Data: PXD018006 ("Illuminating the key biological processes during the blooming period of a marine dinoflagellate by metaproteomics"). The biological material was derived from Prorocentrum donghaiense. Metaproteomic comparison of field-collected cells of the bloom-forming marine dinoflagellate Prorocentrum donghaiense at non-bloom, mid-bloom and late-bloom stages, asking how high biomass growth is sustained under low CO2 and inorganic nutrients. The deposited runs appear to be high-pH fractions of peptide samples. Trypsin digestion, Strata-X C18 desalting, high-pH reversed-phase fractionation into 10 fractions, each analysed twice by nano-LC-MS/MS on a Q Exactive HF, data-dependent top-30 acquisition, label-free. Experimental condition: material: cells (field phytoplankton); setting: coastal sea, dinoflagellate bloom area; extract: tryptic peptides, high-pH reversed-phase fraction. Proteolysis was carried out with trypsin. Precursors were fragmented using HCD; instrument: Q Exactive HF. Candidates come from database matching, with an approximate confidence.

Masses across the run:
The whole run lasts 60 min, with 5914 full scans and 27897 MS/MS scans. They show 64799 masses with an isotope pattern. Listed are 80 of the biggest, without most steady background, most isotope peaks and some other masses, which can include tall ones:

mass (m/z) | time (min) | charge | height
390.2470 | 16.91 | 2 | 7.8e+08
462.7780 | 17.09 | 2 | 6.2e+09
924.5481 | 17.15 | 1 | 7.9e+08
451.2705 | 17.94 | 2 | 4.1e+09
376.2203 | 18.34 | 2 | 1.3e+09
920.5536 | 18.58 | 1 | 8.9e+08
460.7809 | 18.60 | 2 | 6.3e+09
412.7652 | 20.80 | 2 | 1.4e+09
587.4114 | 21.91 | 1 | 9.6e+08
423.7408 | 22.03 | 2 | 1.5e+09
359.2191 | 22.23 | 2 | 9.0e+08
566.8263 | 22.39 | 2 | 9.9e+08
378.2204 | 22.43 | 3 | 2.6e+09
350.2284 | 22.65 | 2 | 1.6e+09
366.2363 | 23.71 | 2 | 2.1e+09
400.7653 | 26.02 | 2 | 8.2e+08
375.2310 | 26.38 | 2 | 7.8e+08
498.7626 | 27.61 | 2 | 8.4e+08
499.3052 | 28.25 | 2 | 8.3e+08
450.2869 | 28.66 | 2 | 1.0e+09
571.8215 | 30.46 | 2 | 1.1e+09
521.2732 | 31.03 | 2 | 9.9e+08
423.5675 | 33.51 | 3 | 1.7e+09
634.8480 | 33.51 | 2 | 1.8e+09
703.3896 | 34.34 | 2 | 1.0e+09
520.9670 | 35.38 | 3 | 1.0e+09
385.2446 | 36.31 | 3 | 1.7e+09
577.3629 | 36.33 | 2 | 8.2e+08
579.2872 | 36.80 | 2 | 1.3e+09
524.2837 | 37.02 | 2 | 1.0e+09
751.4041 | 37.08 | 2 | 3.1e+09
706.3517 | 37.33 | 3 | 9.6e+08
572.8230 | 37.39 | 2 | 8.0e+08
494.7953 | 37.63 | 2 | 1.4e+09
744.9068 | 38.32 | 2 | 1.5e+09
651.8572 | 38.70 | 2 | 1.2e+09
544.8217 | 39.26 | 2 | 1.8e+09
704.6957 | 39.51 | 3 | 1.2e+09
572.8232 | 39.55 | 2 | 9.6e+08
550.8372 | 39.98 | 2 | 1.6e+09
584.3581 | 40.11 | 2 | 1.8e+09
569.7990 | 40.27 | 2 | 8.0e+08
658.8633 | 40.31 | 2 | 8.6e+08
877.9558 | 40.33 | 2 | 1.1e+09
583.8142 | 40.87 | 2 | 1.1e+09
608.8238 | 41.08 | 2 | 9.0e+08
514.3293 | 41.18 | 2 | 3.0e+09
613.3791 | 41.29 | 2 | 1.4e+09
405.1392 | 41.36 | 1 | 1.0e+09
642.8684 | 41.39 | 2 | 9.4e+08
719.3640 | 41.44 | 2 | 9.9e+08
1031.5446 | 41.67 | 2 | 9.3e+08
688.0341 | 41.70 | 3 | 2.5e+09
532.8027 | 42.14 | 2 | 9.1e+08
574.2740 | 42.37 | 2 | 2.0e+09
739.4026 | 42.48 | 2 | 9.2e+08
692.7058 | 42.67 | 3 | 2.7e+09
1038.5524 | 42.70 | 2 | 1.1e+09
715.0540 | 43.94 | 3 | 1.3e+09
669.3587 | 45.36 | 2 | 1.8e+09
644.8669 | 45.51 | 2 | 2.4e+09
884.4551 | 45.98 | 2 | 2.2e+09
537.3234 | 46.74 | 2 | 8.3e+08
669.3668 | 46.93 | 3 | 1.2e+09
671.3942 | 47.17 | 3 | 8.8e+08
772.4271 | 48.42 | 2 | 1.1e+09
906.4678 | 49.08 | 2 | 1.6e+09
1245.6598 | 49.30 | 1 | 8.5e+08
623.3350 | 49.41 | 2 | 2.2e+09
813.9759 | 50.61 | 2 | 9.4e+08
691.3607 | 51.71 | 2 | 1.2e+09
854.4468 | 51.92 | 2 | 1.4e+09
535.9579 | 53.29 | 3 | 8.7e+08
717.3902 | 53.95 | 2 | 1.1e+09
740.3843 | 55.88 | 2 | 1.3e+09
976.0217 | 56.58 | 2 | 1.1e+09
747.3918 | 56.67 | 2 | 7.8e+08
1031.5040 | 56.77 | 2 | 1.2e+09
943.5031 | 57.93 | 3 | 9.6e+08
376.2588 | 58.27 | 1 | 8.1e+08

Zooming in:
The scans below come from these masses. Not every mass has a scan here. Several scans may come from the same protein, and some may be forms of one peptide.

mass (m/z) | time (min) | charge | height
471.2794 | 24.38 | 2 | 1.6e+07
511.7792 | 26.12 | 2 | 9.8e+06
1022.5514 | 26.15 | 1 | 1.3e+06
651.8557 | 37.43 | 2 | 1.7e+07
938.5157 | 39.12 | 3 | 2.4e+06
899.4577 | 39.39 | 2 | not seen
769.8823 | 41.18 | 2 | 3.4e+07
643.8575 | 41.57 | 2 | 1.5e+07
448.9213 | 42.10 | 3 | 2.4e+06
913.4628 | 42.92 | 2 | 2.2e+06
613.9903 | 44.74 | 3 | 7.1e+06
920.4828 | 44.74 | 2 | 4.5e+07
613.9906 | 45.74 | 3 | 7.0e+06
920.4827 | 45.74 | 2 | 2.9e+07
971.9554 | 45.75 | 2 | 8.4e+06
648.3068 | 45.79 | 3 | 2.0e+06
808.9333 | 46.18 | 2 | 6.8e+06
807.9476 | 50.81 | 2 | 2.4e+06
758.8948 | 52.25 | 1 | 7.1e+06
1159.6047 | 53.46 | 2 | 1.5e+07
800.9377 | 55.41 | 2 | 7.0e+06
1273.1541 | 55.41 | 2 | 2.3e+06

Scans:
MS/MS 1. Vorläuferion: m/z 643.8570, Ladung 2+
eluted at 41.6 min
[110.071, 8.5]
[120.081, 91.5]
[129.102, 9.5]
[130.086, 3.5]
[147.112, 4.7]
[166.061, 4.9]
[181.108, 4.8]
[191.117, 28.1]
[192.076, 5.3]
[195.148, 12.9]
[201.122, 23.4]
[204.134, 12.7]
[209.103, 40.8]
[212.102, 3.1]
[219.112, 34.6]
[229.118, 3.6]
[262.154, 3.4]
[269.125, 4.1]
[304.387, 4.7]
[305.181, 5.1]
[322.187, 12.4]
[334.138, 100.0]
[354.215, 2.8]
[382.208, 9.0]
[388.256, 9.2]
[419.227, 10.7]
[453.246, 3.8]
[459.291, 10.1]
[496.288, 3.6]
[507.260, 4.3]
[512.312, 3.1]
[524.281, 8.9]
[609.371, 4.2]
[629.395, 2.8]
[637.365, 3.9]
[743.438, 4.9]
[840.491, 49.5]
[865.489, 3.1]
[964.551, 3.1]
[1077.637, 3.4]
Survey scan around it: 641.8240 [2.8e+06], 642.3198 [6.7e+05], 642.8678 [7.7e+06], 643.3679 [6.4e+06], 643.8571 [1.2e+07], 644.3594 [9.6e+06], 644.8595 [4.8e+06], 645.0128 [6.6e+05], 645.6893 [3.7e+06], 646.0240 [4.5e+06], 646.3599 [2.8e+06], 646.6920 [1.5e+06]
Shortlist:
#1 FADIPNGLAALGK [almost certain]
Protein: a variant or close relative of Uncharacterized protein (PCOR1329_LOCUS72770, A0ABN9X2D2, Prorocentrum cordatum)
Fragment matches: {"b3": 334.138, "imm(F)": 120.081, "y9": 840.491, "b2": 219.112, "a2": 191.117, "int DI-CO": 201.122, "y2": 204.134, "y5": 459.291, "y1-H2O": 129.102, "y4": 388.256, "int IPNG": 382.208, "int PNGLAA": 524.281, "y8": 743.438, "y1": 147.112, "int PNG": 269.125, "int PNGLA": 453.246, "int DI": 229.118, "y1-NH3": 130.086, "int PN": 212.102, "y7": 629.395}

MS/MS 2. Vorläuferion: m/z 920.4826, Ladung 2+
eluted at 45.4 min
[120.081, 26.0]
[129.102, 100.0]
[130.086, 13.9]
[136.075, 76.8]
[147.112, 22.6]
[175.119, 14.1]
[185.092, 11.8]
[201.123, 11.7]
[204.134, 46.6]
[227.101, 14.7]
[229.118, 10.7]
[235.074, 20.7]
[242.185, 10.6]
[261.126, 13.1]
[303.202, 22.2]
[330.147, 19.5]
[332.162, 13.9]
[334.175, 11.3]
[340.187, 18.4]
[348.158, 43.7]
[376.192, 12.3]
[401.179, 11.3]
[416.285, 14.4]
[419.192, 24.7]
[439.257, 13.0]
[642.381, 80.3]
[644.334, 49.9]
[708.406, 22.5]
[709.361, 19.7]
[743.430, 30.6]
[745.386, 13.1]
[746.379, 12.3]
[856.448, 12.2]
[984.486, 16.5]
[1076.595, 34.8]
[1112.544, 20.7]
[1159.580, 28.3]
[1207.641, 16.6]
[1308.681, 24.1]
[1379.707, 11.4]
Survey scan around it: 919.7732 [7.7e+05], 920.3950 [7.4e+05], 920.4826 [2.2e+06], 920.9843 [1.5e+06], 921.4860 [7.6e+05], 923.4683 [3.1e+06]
Shortlist:
#1 ISM[+15.9949]LATMGYITPELVGK [almost certain]
Protein: a variant or close relative of Uncharacterized protein (PCOR1329_LOCUS72770, A0ABN9X2D2, Prorocentrum cordatum)
Fragment matches: {"y1-H2O": 129.102, "y6": 642.381, "imm(Y)": 136.075, "y2": 204.134, "b3": 348.158, "y10": 1076.595, "y7": 743.430, "int SM[+15.9949]LA": 419.192, "y12": 1308.681, "y1": 147.112, "y3": 303.202, "int SM[+15.9949]": 235.074, "b3-H2O": 330.147, "int PEL": 340.187, "y11": 1207.641, "int PE": 227.101, "y4": 416.285, "y1-NH3": 130.086, "int M[+15.9949]LA": 332.162, "int M[+15.9949]L": 261.126, "int PELV": 439.257, "b2": 201.123, "int GYI": 334.175}

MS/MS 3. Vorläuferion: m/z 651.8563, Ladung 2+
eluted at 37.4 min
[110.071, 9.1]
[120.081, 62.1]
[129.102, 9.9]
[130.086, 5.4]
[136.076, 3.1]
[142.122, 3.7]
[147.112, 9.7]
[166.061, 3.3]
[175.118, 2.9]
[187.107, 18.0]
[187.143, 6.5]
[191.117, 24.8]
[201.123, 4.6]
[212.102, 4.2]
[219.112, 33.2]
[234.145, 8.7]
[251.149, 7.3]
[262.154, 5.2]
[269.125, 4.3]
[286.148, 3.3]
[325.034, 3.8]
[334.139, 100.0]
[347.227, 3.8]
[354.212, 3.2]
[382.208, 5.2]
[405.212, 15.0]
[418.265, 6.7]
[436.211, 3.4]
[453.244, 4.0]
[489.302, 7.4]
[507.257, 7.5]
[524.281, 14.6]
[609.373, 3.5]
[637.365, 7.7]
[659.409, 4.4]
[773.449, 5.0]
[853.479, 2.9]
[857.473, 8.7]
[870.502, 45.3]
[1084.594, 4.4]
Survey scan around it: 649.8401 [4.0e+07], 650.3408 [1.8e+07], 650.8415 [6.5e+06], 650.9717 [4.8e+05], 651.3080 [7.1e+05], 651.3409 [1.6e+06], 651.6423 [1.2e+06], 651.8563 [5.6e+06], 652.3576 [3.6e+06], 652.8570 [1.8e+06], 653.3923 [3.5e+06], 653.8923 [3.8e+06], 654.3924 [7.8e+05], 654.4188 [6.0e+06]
Shortlist:
#1 FADVPNGLAALSK [about even]
#2 FADVPNGLAAISK [about even]
Protein: a variant or close relative of Uncharacterized protein (PCOR1329_LOCUS72770, A0ABN9X2D2, Prorocentrum cordatum)
Fragment matches for the leading candidate: {"b3": 334.139, "imm(F)": 120.081, "y9": 870.502, "b2": 219.112, "a2": 191.117, "int PNGLAA": 524.281, "y1-H2O": 129.102, "y1": 147.112, "y2": 234.145, "y5": 489.302, "y4": 418.265, "y1-NH3": 130.086, "int PNGL": 382.208, "y8": 773.449, "int LS": 201.123, "y7": 659.409, "y11": 1084.594, "int PNG": 269.125, "int PN": 212.102, "int PNGLA": 453.244, "y3": 347.227, "y9-NH3": 853.479}

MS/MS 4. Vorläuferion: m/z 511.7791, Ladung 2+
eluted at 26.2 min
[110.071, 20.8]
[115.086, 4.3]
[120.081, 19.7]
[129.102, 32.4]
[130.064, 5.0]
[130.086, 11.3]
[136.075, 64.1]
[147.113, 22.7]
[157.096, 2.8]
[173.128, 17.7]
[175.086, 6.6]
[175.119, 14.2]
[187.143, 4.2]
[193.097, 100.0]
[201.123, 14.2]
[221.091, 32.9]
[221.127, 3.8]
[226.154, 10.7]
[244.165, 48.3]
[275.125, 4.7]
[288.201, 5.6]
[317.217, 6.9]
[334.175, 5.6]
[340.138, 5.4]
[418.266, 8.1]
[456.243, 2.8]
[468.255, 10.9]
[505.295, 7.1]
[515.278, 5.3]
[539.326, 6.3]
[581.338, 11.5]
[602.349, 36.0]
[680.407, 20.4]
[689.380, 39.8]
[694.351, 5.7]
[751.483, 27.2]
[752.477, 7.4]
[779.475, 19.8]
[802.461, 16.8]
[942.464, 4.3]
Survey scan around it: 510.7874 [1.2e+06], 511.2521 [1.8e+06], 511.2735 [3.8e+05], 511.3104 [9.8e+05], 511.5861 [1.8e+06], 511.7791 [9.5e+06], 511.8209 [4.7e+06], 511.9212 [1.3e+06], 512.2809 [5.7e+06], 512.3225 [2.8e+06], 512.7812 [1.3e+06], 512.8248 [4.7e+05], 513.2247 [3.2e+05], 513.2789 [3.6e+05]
Shortlist:
#1 GYLSPSTGLK [almost certain]
Protein: a variant or close relative of Uncharacterized protein (PCOR1329_LOCUS72770, A0ABN9X2D2, Prorocentrum cordatum)
Fragment matches: {"a2": 193.097, "imm(Y)": 136.075, "y7": 689.380, "y6": 602.349, "b2": 221.091, "y1-H2O": 129.102, "y1": 147.113, "int LS-CO": 173.128, "y8": 802.461, "int LS": 201.123, "y1-NH3": 130.086, "y4": 418.266, "y5": 505.295, "y3": 317.217, "b3": 334.175, "int PSTGL": 456.243}

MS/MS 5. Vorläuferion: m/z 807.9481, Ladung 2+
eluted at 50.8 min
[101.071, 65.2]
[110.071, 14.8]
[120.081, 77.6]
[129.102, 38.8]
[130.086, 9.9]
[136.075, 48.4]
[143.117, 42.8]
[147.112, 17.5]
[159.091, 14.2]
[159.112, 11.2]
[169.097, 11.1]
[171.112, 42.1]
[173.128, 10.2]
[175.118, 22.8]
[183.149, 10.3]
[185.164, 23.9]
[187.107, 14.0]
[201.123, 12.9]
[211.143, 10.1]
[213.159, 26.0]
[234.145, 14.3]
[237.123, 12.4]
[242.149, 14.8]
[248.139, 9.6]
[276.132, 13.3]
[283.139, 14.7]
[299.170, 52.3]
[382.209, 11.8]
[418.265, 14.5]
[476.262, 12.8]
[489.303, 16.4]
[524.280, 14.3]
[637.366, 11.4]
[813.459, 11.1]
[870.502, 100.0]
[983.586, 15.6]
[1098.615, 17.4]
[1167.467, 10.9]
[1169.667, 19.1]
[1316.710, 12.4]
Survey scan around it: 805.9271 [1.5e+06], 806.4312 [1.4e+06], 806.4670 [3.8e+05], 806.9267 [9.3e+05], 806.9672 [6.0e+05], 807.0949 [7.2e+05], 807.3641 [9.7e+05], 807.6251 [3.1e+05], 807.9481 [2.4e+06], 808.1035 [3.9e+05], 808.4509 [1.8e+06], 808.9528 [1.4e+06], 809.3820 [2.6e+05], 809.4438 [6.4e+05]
Shortlist:
#1 GLQFADIPNGLAALSK [more likely than not]
#2 GLAFQDIPNGLAAISK [less likely]
Protein: a variant or close relative of Uncharacterized protein (PCOR1329_LOCUS72770, A0ABN9X2D2, Prorocentrum cordatum), if the peptide is right
Fragment matches for the leading candidate: {"y9": 870.502, "imm(F)": 120.081, "imm(Q)": 101.071, "b3": 299.170, "a2": 143.117, "b2": 171.112, "y1-H2O": 129.102, "y1": 147.112, "y11": 1098.615, "y5": 489.303, "y10": 983.586, "int LQ": 242.149, "y4": 418.265, "y2": 234.145, "int PNGLAA": 524.280, "int QF": 276.132, "int LS": 201.123, "y13": 1316.710, "int IPNG": 382.209, "int IP-CO": 183.149, "int LS-CO": 173.128, "int IP": 211.143, "y1-NH3": 130.086, "int QF-CO": 248.139}

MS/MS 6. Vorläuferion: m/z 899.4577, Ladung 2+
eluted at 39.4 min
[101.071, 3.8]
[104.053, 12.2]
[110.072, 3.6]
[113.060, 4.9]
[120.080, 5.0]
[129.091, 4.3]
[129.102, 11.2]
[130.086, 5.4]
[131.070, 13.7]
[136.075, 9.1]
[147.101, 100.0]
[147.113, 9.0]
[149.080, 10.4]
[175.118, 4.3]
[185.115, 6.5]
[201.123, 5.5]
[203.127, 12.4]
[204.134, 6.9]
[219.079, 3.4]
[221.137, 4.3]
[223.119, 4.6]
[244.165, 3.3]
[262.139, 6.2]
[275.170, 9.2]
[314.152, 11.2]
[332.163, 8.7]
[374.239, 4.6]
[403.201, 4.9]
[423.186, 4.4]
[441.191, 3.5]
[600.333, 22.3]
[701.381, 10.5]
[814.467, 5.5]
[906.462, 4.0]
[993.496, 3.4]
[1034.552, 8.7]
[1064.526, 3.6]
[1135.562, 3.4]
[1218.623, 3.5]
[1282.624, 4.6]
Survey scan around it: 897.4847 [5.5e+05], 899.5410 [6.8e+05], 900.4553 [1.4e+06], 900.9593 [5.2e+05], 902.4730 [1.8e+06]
Shortlist:
#1 ISMLATM[+15.9949]GYITPEVAGK [almost certain]
Protein: a variant or close relative of Uncharacterized protein (PCOR1329_LOCUS72770, A0ABN9X2D2, Prorocentrum cordatum)
Fragment matches: {"y6": 600.333, "imm(M)": 104.053, "b3-H2O": 314.152, "y1-H2O": 129.102, "y7": 701.381, "y3": 275.170, "imm(Y)": 136.075, "y1": 147.113, "y10": 1034.552, "b3": 332.163, "y2": 204.134, "b2": 201.123, "y8": 814.467, "y1-NH3": 130.086, "int SMLA": 403.201, "y4": 374.239, "y12": 1282.624}

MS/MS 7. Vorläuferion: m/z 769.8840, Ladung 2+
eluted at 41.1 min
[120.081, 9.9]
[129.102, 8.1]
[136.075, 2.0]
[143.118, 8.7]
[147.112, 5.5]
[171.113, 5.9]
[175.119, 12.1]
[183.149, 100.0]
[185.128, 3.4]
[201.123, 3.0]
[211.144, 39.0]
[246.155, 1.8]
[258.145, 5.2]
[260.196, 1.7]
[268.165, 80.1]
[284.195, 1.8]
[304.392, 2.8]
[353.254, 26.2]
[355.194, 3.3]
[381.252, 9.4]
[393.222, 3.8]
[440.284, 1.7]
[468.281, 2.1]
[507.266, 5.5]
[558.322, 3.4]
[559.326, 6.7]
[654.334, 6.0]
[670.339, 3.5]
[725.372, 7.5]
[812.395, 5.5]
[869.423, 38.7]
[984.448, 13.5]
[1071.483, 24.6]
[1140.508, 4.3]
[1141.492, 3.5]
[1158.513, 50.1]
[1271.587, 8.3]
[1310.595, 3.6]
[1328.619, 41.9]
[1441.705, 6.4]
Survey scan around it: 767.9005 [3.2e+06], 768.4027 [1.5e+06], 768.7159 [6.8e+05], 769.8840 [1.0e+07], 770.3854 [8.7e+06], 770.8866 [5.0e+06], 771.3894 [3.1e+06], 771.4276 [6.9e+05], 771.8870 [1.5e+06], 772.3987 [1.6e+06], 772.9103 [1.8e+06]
Shortlist:
#1 PLGLSSDGSAFNFAR [almost certain]
Protein: a variant or close relative of Uncharacterized protein (PCOR1329_LOCUS72770, A0ABN9X2D2, Prorocentrum cordatum)
Fragment matches: {"a2": 183.149, "b3": 268.165, "y11": 1158.513, "y13": 1328.619, "b2": 211.144, "y8": 869.423, "a4": 353.254, "y10": 1071.483, "y9": 984.448, "y1": 175.119, "imm(F)": 120.081, "b4": 381.252, "int LG-CO": 143.118, "y12": 1271.587, "y6": 725.372, "y14": 1441.705, "y5": 654.334, "int LG": 171.113, "y7": 812.395, "y4": 507.266, "int GLS": 258.145, "y11-H2O": 1140.508, "y3": 393.222, "b7": 670.339, "y11-NH3": 1141.492, "int LS": 201.123, "b5": 468.281, "int LGL": 284.195, "y2": 246.155, "a5": 440.284}

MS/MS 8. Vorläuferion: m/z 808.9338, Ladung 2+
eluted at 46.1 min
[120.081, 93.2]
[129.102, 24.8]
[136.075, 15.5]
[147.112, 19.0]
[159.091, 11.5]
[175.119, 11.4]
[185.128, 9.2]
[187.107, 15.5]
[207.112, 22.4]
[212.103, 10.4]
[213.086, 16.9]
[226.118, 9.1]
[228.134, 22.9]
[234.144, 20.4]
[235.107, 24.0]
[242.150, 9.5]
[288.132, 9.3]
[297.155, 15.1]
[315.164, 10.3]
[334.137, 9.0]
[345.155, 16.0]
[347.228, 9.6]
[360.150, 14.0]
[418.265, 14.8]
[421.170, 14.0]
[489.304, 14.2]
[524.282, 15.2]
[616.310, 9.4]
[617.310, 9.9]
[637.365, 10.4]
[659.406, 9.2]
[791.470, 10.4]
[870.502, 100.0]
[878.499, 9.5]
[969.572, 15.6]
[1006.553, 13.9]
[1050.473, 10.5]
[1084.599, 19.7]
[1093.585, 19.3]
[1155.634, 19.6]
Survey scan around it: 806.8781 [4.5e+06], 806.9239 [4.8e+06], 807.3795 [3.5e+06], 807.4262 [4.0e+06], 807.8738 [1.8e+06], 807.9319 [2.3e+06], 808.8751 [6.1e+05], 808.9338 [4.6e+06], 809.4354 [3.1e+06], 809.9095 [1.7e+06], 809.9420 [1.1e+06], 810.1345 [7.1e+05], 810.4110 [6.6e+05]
Shortlist:
#1 AGVSFADVPNGLAALSK [almost certain]
Protein: a variant or close relative of Uncharacterized protein (PCOR1329_LOCUS72770, A0ABN9X2D2, Prorocentrum cordatum)
Fragment matches: {"y9": 870.502, "imm(F)": 120.081, "y1-H2O": 129.102, "int SF": 235.107, "b3": 228.134, "int SF-CO": 207.112, "y2": 234.144, "y11": 1084.599, "y12": 1155.634, "y1": 147.112, "y10": 969.572, "int VS": 187.107, "int PNGLAA": 524.282, "b4-H2O": 297.155, "y4": 418.265, "y5": 489.304, "int SFAD": 421.170, "int PN": 212.103, "b4": 315.164, "y3": 347.228, "int GLA": 242.150, "int LA": 185.128, "y7": 659.406, "int FAD": 334.137}

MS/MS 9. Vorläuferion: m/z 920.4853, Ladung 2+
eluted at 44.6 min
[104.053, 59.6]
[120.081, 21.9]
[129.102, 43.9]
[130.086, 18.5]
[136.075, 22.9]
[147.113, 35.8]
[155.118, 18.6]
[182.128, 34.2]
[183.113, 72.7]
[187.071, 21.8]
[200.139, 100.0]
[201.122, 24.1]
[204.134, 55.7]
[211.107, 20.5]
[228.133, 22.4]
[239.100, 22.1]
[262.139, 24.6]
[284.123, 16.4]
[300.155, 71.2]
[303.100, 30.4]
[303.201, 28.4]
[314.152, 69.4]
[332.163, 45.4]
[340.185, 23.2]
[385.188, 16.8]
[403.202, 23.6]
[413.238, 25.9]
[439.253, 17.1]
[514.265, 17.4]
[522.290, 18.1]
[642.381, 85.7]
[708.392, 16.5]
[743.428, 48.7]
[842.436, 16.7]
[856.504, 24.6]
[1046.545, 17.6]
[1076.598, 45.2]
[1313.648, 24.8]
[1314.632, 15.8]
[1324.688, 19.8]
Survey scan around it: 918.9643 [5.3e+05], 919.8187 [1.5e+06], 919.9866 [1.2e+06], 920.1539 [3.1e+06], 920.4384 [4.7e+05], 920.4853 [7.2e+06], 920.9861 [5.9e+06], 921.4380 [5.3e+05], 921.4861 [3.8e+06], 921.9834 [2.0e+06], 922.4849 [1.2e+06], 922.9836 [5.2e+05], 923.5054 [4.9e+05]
Same precursor as scan 2. A modification may sit on another residue here, which would move the fragments between the two sites. Recurring here: that scan's b2, y1, y2, y3, y6, y7 and y10.
Shortlist:
#1 ISMLATM[+15.9949]GYITPELVGK [almost certain]
Protein: a variant or close relative of Uncharacterized protein (PCOR1329_LOCUS72770, A0ABN9X2D2, Prorocentrum cordatum)
Fragment matches: {"y6": 642.381, "b2-H2O": 183.113, "b3-H2O": 314.152, "imm(M)": 104.053, "y2": 204.134, "y7": 743.428, "b3": 332.163, "y10": 1076.598, "y1-H2O": 129.102, "y1": 147.113, "y3": 303.201, "y8": 856.504, "b2": 201.122, "int SMLA": 403.202, "int PEL": 340.185, "imm(Y)": 136.075, "y12": 1324.688, "y1-NH3": 130.086, "int PELV": 439.253}

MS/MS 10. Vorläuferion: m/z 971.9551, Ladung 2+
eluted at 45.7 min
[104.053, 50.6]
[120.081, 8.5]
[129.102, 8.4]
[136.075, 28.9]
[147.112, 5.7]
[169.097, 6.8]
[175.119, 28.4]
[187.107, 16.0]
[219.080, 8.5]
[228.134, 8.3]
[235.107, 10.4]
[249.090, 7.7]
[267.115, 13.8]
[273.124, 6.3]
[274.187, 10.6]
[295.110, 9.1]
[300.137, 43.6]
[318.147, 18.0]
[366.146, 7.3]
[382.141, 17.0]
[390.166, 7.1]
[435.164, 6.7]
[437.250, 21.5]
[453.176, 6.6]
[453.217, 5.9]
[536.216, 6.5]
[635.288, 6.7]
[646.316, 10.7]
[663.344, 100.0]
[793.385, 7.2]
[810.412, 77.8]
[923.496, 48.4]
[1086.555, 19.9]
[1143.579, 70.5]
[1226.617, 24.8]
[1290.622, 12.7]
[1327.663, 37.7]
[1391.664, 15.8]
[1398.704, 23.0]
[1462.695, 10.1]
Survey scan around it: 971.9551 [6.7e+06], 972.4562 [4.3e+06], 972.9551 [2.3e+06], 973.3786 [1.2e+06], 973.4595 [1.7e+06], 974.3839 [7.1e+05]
Shortlist:
#1 VSMYATM[+15.9949]GYIFPEYVR [almost certain]
Protein: a variant or close relative of Uncharacterized protein (PCOR1329_LOCUS72770, A0ABN9X2D2, Prorocentrum cordatum)
Fragment matches: {"y5": 663.344, "y6": 810.412, "y9": 1143.579, "imm(M)": 104.053, "y7": 923.496, "b3-H2O": 300.137, "y11-CH4SO": 1327.663, "imm(Y)": 136.075, "y1": 175.119, "y10-CH4SO": 1226.617, "y12-CH4SO": 1398.704, "y3": 437.250, "y8": 1086.555, "b3": 318.147, "int SMY": 382.141, "b2": 187.107, "y11": 1391.664, "int MY-CO": 267.115, "y10": 1290.622, "y5-NH3": 646.316, "y2": 274.187, "int YA": 235.107, "y12": 1462.695, "int MY": 295.110, "int SM": 219.080, "imm(F)": 120.081, "int TM[+15.9949]": 249.090, "int MYA": 366.146, "y6-NH3": 793.385, "int PEY": 390.166, "b2-H2O": 169.097, "b6-H2O": 635.288, "int SMYA": 453.176}

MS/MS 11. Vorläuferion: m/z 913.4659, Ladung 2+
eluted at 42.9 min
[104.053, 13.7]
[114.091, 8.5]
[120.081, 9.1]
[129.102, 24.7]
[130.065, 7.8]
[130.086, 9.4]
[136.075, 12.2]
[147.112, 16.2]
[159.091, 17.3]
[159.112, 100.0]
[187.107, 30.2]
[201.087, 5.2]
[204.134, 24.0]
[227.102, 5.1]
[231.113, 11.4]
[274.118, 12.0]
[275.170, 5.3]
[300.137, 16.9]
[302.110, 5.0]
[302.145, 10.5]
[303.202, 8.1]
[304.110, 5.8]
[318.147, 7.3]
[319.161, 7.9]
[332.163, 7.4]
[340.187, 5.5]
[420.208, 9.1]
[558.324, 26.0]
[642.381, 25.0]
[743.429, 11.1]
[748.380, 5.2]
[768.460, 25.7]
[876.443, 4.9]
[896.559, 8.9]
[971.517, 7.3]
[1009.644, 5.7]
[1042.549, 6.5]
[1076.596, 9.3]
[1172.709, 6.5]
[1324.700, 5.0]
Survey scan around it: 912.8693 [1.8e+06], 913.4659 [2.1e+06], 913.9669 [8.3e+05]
Shortlist:
#1 VSMLATM[+15.9949]GYITPELVGK [highly likely]
Protein: a variant or close relative of Uncharacterized protein (PCOR1329_LOCUS72770, A0ABN9X2D2, Prorocentrum cordatum)
Fragment matches: {"a2": 159.112, "b2": 187.107, "y6": 642.381, "y1-H2O": 129.102, "y2": 204.134, "b3-H2O": 300.137, "y1": 147.112, "imm(M)": 104.053, "imm(Y)": 136.075, "y7": 743.429, "y1-NH3": 130.086, "y10": 1076.596, "y3": 303.202, "int SML": 332.163, "b3": 318.147, "int PEL": 340.187, "int PE": 227.102}

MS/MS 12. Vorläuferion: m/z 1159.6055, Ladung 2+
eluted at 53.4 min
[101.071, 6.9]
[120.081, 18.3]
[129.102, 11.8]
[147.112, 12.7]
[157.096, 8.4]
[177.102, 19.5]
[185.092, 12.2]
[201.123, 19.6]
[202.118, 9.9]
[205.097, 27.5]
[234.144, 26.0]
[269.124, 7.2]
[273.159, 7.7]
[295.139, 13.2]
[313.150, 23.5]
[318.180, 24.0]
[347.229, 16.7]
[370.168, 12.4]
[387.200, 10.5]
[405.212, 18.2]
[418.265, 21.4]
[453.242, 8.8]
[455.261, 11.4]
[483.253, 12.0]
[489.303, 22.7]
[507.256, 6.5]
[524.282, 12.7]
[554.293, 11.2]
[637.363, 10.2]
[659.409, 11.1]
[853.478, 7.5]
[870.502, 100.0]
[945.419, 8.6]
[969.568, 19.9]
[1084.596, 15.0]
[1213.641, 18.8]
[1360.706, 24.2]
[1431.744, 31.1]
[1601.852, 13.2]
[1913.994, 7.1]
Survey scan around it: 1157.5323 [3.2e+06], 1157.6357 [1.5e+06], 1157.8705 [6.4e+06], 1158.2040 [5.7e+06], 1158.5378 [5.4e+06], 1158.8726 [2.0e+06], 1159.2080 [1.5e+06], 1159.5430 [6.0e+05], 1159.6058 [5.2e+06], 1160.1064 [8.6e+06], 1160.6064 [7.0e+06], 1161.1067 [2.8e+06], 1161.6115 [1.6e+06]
Shortlist:
#1 GM[+15.9949]LSPSKGIAFEDVPNGLAALSK [highly likely]
#2 GMLSP[+15.9949]SKGIAFEDVPNGLAALSK [less likely]
Protein: a variant or close relative of Uncharacterized protein (PCOR1329_LOCUS72770, A0ABN9X2D2, Prorocentrum cordatum)
Fragment matches for the leading candidate: {"y9": 870.502, "y14": 1431.744, "y2": 234.144, "y13": 1360.706, "y5": 489.303, "y4": 418.265, "y10": 969.568, "int LS": 201.123, "y12": 1213.641, "imm(F)": 120.081, "y3": 347.229, "y11": 1084.596, "y16": 1601.852, "y1": 147.112, "int PNGLAA": 524.282, "int SP": 185.092, "y1-H2O": 129.102, "y7": 659.409, "int PNGLA": 453.242, "int SP-CO": 157.096, "y9-NH3": 853.478, "int PNG": 269.124}

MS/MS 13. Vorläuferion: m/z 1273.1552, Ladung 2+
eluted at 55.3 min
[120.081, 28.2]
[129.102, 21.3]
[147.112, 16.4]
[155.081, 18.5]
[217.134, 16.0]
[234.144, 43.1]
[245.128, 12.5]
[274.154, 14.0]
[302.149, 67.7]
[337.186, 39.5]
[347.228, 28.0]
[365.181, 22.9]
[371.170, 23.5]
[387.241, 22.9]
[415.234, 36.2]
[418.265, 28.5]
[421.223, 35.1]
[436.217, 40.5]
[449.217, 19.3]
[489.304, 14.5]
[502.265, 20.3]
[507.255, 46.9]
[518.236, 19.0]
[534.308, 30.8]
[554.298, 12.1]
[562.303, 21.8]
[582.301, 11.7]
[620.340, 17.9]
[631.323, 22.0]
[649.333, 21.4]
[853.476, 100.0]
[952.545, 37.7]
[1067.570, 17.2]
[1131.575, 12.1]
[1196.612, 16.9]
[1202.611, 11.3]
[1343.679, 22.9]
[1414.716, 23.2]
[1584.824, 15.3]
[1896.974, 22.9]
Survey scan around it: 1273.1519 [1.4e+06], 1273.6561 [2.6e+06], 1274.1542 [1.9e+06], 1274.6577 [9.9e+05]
Relative to scan 12, the neutral mass is about 227.10 Da heavier. Recurring here: that scan's y1, y2, y3, y4 and y5.
Shortlist:
#1 FPGM[+15.9949]LSPSKGIAFEDVPN[-17.0265]GLAALSK [more likely than not]
Protein: a variant or close relative of Uncharacterized protein (PCOR1329_LOCUS72770, A0ABN9X2D2, Prorocentrum cordatum), if the peptide is right
Fragment matches: {"y9": 853.476, "b3": 302.149, "int PN[-17.0265]GLAA": 507.255, "y2": 234.144, "int PN[-17.0265]GLA": 436.217, "y10": 952.545, "y4": 418.265, "imm(F)": 120.081, "y3": 347.228, "y14": 1414.716, "int PN[-17.0265]GL": 365.181, "y13": 1343.679, "y1-H2O": 129.102, "int PG": 155.081, "y11": 1067.570, "y12": 1196.612, "y1": 147.112, "a2": 217.134, "y16": 1584.824, "y5": 489.304, "a3": 274.154, "b2": 245.128, "b11": 1131.575, "b12": 1202.611}

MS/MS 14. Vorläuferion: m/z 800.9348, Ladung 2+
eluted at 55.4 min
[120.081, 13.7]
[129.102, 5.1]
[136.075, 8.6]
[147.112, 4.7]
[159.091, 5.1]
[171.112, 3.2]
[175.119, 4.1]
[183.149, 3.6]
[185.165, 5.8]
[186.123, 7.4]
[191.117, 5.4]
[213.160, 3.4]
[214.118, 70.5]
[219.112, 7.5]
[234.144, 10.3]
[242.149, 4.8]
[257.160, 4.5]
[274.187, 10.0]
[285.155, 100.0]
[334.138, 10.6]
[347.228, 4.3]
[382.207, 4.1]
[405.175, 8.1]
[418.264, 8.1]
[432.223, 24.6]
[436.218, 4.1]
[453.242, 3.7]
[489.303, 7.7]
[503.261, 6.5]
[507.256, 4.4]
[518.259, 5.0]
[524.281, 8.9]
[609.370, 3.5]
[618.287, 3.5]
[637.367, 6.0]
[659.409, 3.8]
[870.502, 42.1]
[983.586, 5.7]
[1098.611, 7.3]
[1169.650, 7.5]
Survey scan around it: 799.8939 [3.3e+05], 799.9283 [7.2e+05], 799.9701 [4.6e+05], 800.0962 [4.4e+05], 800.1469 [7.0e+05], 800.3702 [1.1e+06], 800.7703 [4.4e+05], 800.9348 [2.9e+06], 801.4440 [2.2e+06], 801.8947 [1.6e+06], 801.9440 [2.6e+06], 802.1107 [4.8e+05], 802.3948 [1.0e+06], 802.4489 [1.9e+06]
Shortlist:
#1 GLAFNDIPNGLAAISK [almost certain]
Protein: a variant or close relative of Uncharacterized protein (PCOR1329_LOCUS72770, A0ABN9X2D2, Prorocentrum cordatum)
Fragment matches: {"int NGL": 285.155, "y9": 870.502, "imm(F)": 120.081, "y2": 234.144, "int PNGLAA": 524.281, "y4": 418.264, "y5": 489.303, "y11": 1098.611, "b5": 503.261, "y10": 983.586, "y1-H2O": 129.102, "b3": 242.149, "y1": 147.112, "y3": 347.228, "int IPNG": 382.207, "y7": 659.409, "int PNGLA": 453.242, "b6": 618.287, "b2": 171.112}

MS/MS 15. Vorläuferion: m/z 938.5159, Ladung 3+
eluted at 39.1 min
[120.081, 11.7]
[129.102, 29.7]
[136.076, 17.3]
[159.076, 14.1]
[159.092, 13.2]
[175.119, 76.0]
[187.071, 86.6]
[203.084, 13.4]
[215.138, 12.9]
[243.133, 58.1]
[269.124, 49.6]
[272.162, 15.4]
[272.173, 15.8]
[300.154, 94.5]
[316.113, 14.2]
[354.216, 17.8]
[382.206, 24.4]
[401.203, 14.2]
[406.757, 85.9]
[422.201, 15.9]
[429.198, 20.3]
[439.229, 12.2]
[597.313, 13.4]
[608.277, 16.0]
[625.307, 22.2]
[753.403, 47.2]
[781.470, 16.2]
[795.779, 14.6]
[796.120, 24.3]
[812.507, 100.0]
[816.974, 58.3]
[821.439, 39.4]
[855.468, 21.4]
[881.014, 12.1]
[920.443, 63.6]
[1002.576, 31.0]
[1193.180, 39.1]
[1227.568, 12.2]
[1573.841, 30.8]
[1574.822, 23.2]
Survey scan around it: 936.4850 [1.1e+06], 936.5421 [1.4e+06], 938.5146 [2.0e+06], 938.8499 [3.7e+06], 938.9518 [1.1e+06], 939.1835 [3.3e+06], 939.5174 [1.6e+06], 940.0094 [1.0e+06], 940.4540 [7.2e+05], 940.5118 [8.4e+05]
Shortlist:
#1 GELEPGNLGWKPPLLTSPDPE[+14.0157]IRKR [less likely]
#2 GELEPGNLGWKPPLLTSPDPEIRK[+14.0157]R [less likely]
#3 GELEPGNLGWKPPLLTSPDPEIR[+14.0157]KR [less likely]
Protein: a variant or close relative of Uncharacterized protein (PCOR1329_LOCUS72770, A0ABN9X2D2, Prorocentrum cordatum), if the peptide is right
Fragment matches for the leading candidate: {"y6": 812.507, "b3": 300.154, "b2": 187.071, "y6++": 406.757, "y1": 175.119, "y14++": 816.974, "int EL": 243.133, "int PGN": 269.124, "y21++": 1193.180, "y17++": 1002.576, "int PGNL": 382.206, "int PGNLGW": 625.307, "b4": 429.198, "a3": 272.162, "a4": 401.203, "a2": 159.076, "imm(W)": 159.092, "int LT": 215.138, "int PGNLG": 439.229, "y15++": 881.014}

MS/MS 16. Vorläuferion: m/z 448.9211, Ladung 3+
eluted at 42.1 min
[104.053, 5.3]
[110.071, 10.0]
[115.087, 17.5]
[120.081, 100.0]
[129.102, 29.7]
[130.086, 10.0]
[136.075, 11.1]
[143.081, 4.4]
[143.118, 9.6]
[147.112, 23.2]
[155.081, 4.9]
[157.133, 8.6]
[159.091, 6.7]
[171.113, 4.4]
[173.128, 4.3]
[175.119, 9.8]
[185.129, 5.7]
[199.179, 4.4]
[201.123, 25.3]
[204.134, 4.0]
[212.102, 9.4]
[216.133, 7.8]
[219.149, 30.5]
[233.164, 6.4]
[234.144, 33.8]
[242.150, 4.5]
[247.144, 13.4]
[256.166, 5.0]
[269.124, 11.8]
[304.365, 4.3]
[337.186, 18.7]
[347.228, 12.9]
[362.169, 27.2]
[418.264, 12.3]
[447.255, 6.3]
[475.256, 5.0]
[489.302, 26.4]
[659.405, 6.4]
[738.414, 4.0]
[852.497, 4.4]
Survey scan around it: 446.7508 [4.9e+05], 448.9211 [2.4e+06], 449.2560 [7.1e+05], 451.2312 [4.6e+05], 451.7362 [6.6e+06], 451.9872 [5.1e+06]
Shortlist: no reliable match

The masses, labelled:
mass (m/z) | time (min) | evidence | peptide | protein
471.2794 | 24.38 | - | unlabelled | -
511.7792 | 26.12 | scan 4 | GYLSPSTGLK | a variant or close relative of Uncharacterized protein (A0ABN9X2D2)
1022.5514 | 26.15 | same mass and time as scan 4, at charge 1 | GYLSPSTGLK | a variant or close relative of Uncharacterized protein (A0ABN9X2D2)
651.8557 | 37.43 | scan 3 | FADVPNGLAALSK (I or L uncertain) | a variant or close relative of Uncharacterized protein (A0ABN9X2D2)
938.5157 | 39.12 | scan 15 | GELEPGNLGWKPPLLTSPDPE[+14.0157]IRKR (only a guess) | a variant or close relative of Uncharacterized protein (A0ABN9X2D2), if the peptide is right
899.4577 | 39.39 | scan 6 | ISMLATM[+15.9949]GYITPEVAGK | a variant or close relative of Uncharacterized protein (A0ABN9X2D2)
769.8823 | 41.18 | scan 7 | PLGLSSDGSAFNFAR | a variant or close relative of Uncharacterized protein (A0ABN9X2D2)
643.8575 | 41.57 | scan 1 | FADIPNGLAALGK | a variant or close relative of Uncharacterized protein (A0ABN9X2D2)
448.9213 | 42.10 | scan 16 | unlabelled | -
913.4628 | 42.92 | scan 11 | VSMLATM[+15.9949]GYITPELVGK | a variant or close relative of Uncharacterized protein (A0ABN9X2D2)
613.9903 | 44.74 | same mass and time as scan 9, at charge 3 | ISMLATM[+15.9949]GYITPELVGK | a variant or close relative of Uncharacterized protein (A0ABN9X2D2)
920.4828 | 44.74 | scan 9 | ISMLATM[+15.9949]GYITPELVGK | a variant or close relative of Uncharacterized protein (A0ABN9X2D2)
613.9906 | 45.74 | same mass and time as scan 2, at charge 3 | ISM[+15.9949]LATMGYITPELVGK | a variant or close relative of Uncharacterized protein (A0ABN9X2D2)
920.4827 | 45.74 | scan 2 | ISM[+15.9949]LATMGYITPELVGK | a variant or close relative of Uncharacterized protein (A0ABN9X2D2)
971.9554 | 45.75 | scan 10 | VSMYATM[+15.9949]GYIFPEYVR | a variant or close relative of Uncharacterized protein (A0ABN9X2D2)
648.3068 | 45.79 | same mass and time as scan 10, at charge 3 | VSMYATM[+15.9949]GYIFPEYVR | a variant or close relative of Uncharacterized protein (A0ABN9X2D2)
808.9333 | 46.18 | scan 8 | AGVSFADVPNGLAALSK | a variant or close relative of Uncharacterized protein (A0ABN9X2D2)
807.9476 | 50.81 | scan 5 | GLQFADIPNGLAALSK (uncertain) | a variant or close relative of Uncharacterized protein (A0ABN9X2D2), if the peptide is right
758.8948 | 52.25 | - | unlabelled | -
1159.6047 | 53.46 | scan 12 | GM[+15.9949]LSPSKGIAFEDVPNGLAALSK (site uncertain) | a variant or close relative of Uncharacterized protein (A0ABN9X2D2)
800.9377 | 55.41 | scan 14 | GLAFNDIPNGLAAISK | a variant or close relative of Uncharacterized protein (A0ABN9X2D2)
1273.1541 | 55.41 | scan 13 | FPGM[+15.9949]LSPSKGIAFEDVPN[-17.0265]GLAALSK (uncertain) | a variant or close relative of Uncharacterized protein (A0ABN9X2D2), if the peptide is right

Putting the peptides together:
- Scans 1, 2, 3, 4, 6, 7, 8, 9, 10, 11, 12 and 14: 11 peptides of Uncharacterized protein (PCOR1329_LOCUS72770, A0ABN9X2D2, Prorocentrum cordatum) or of its close relatives. Scans 5, 13 and 15 may belong here too.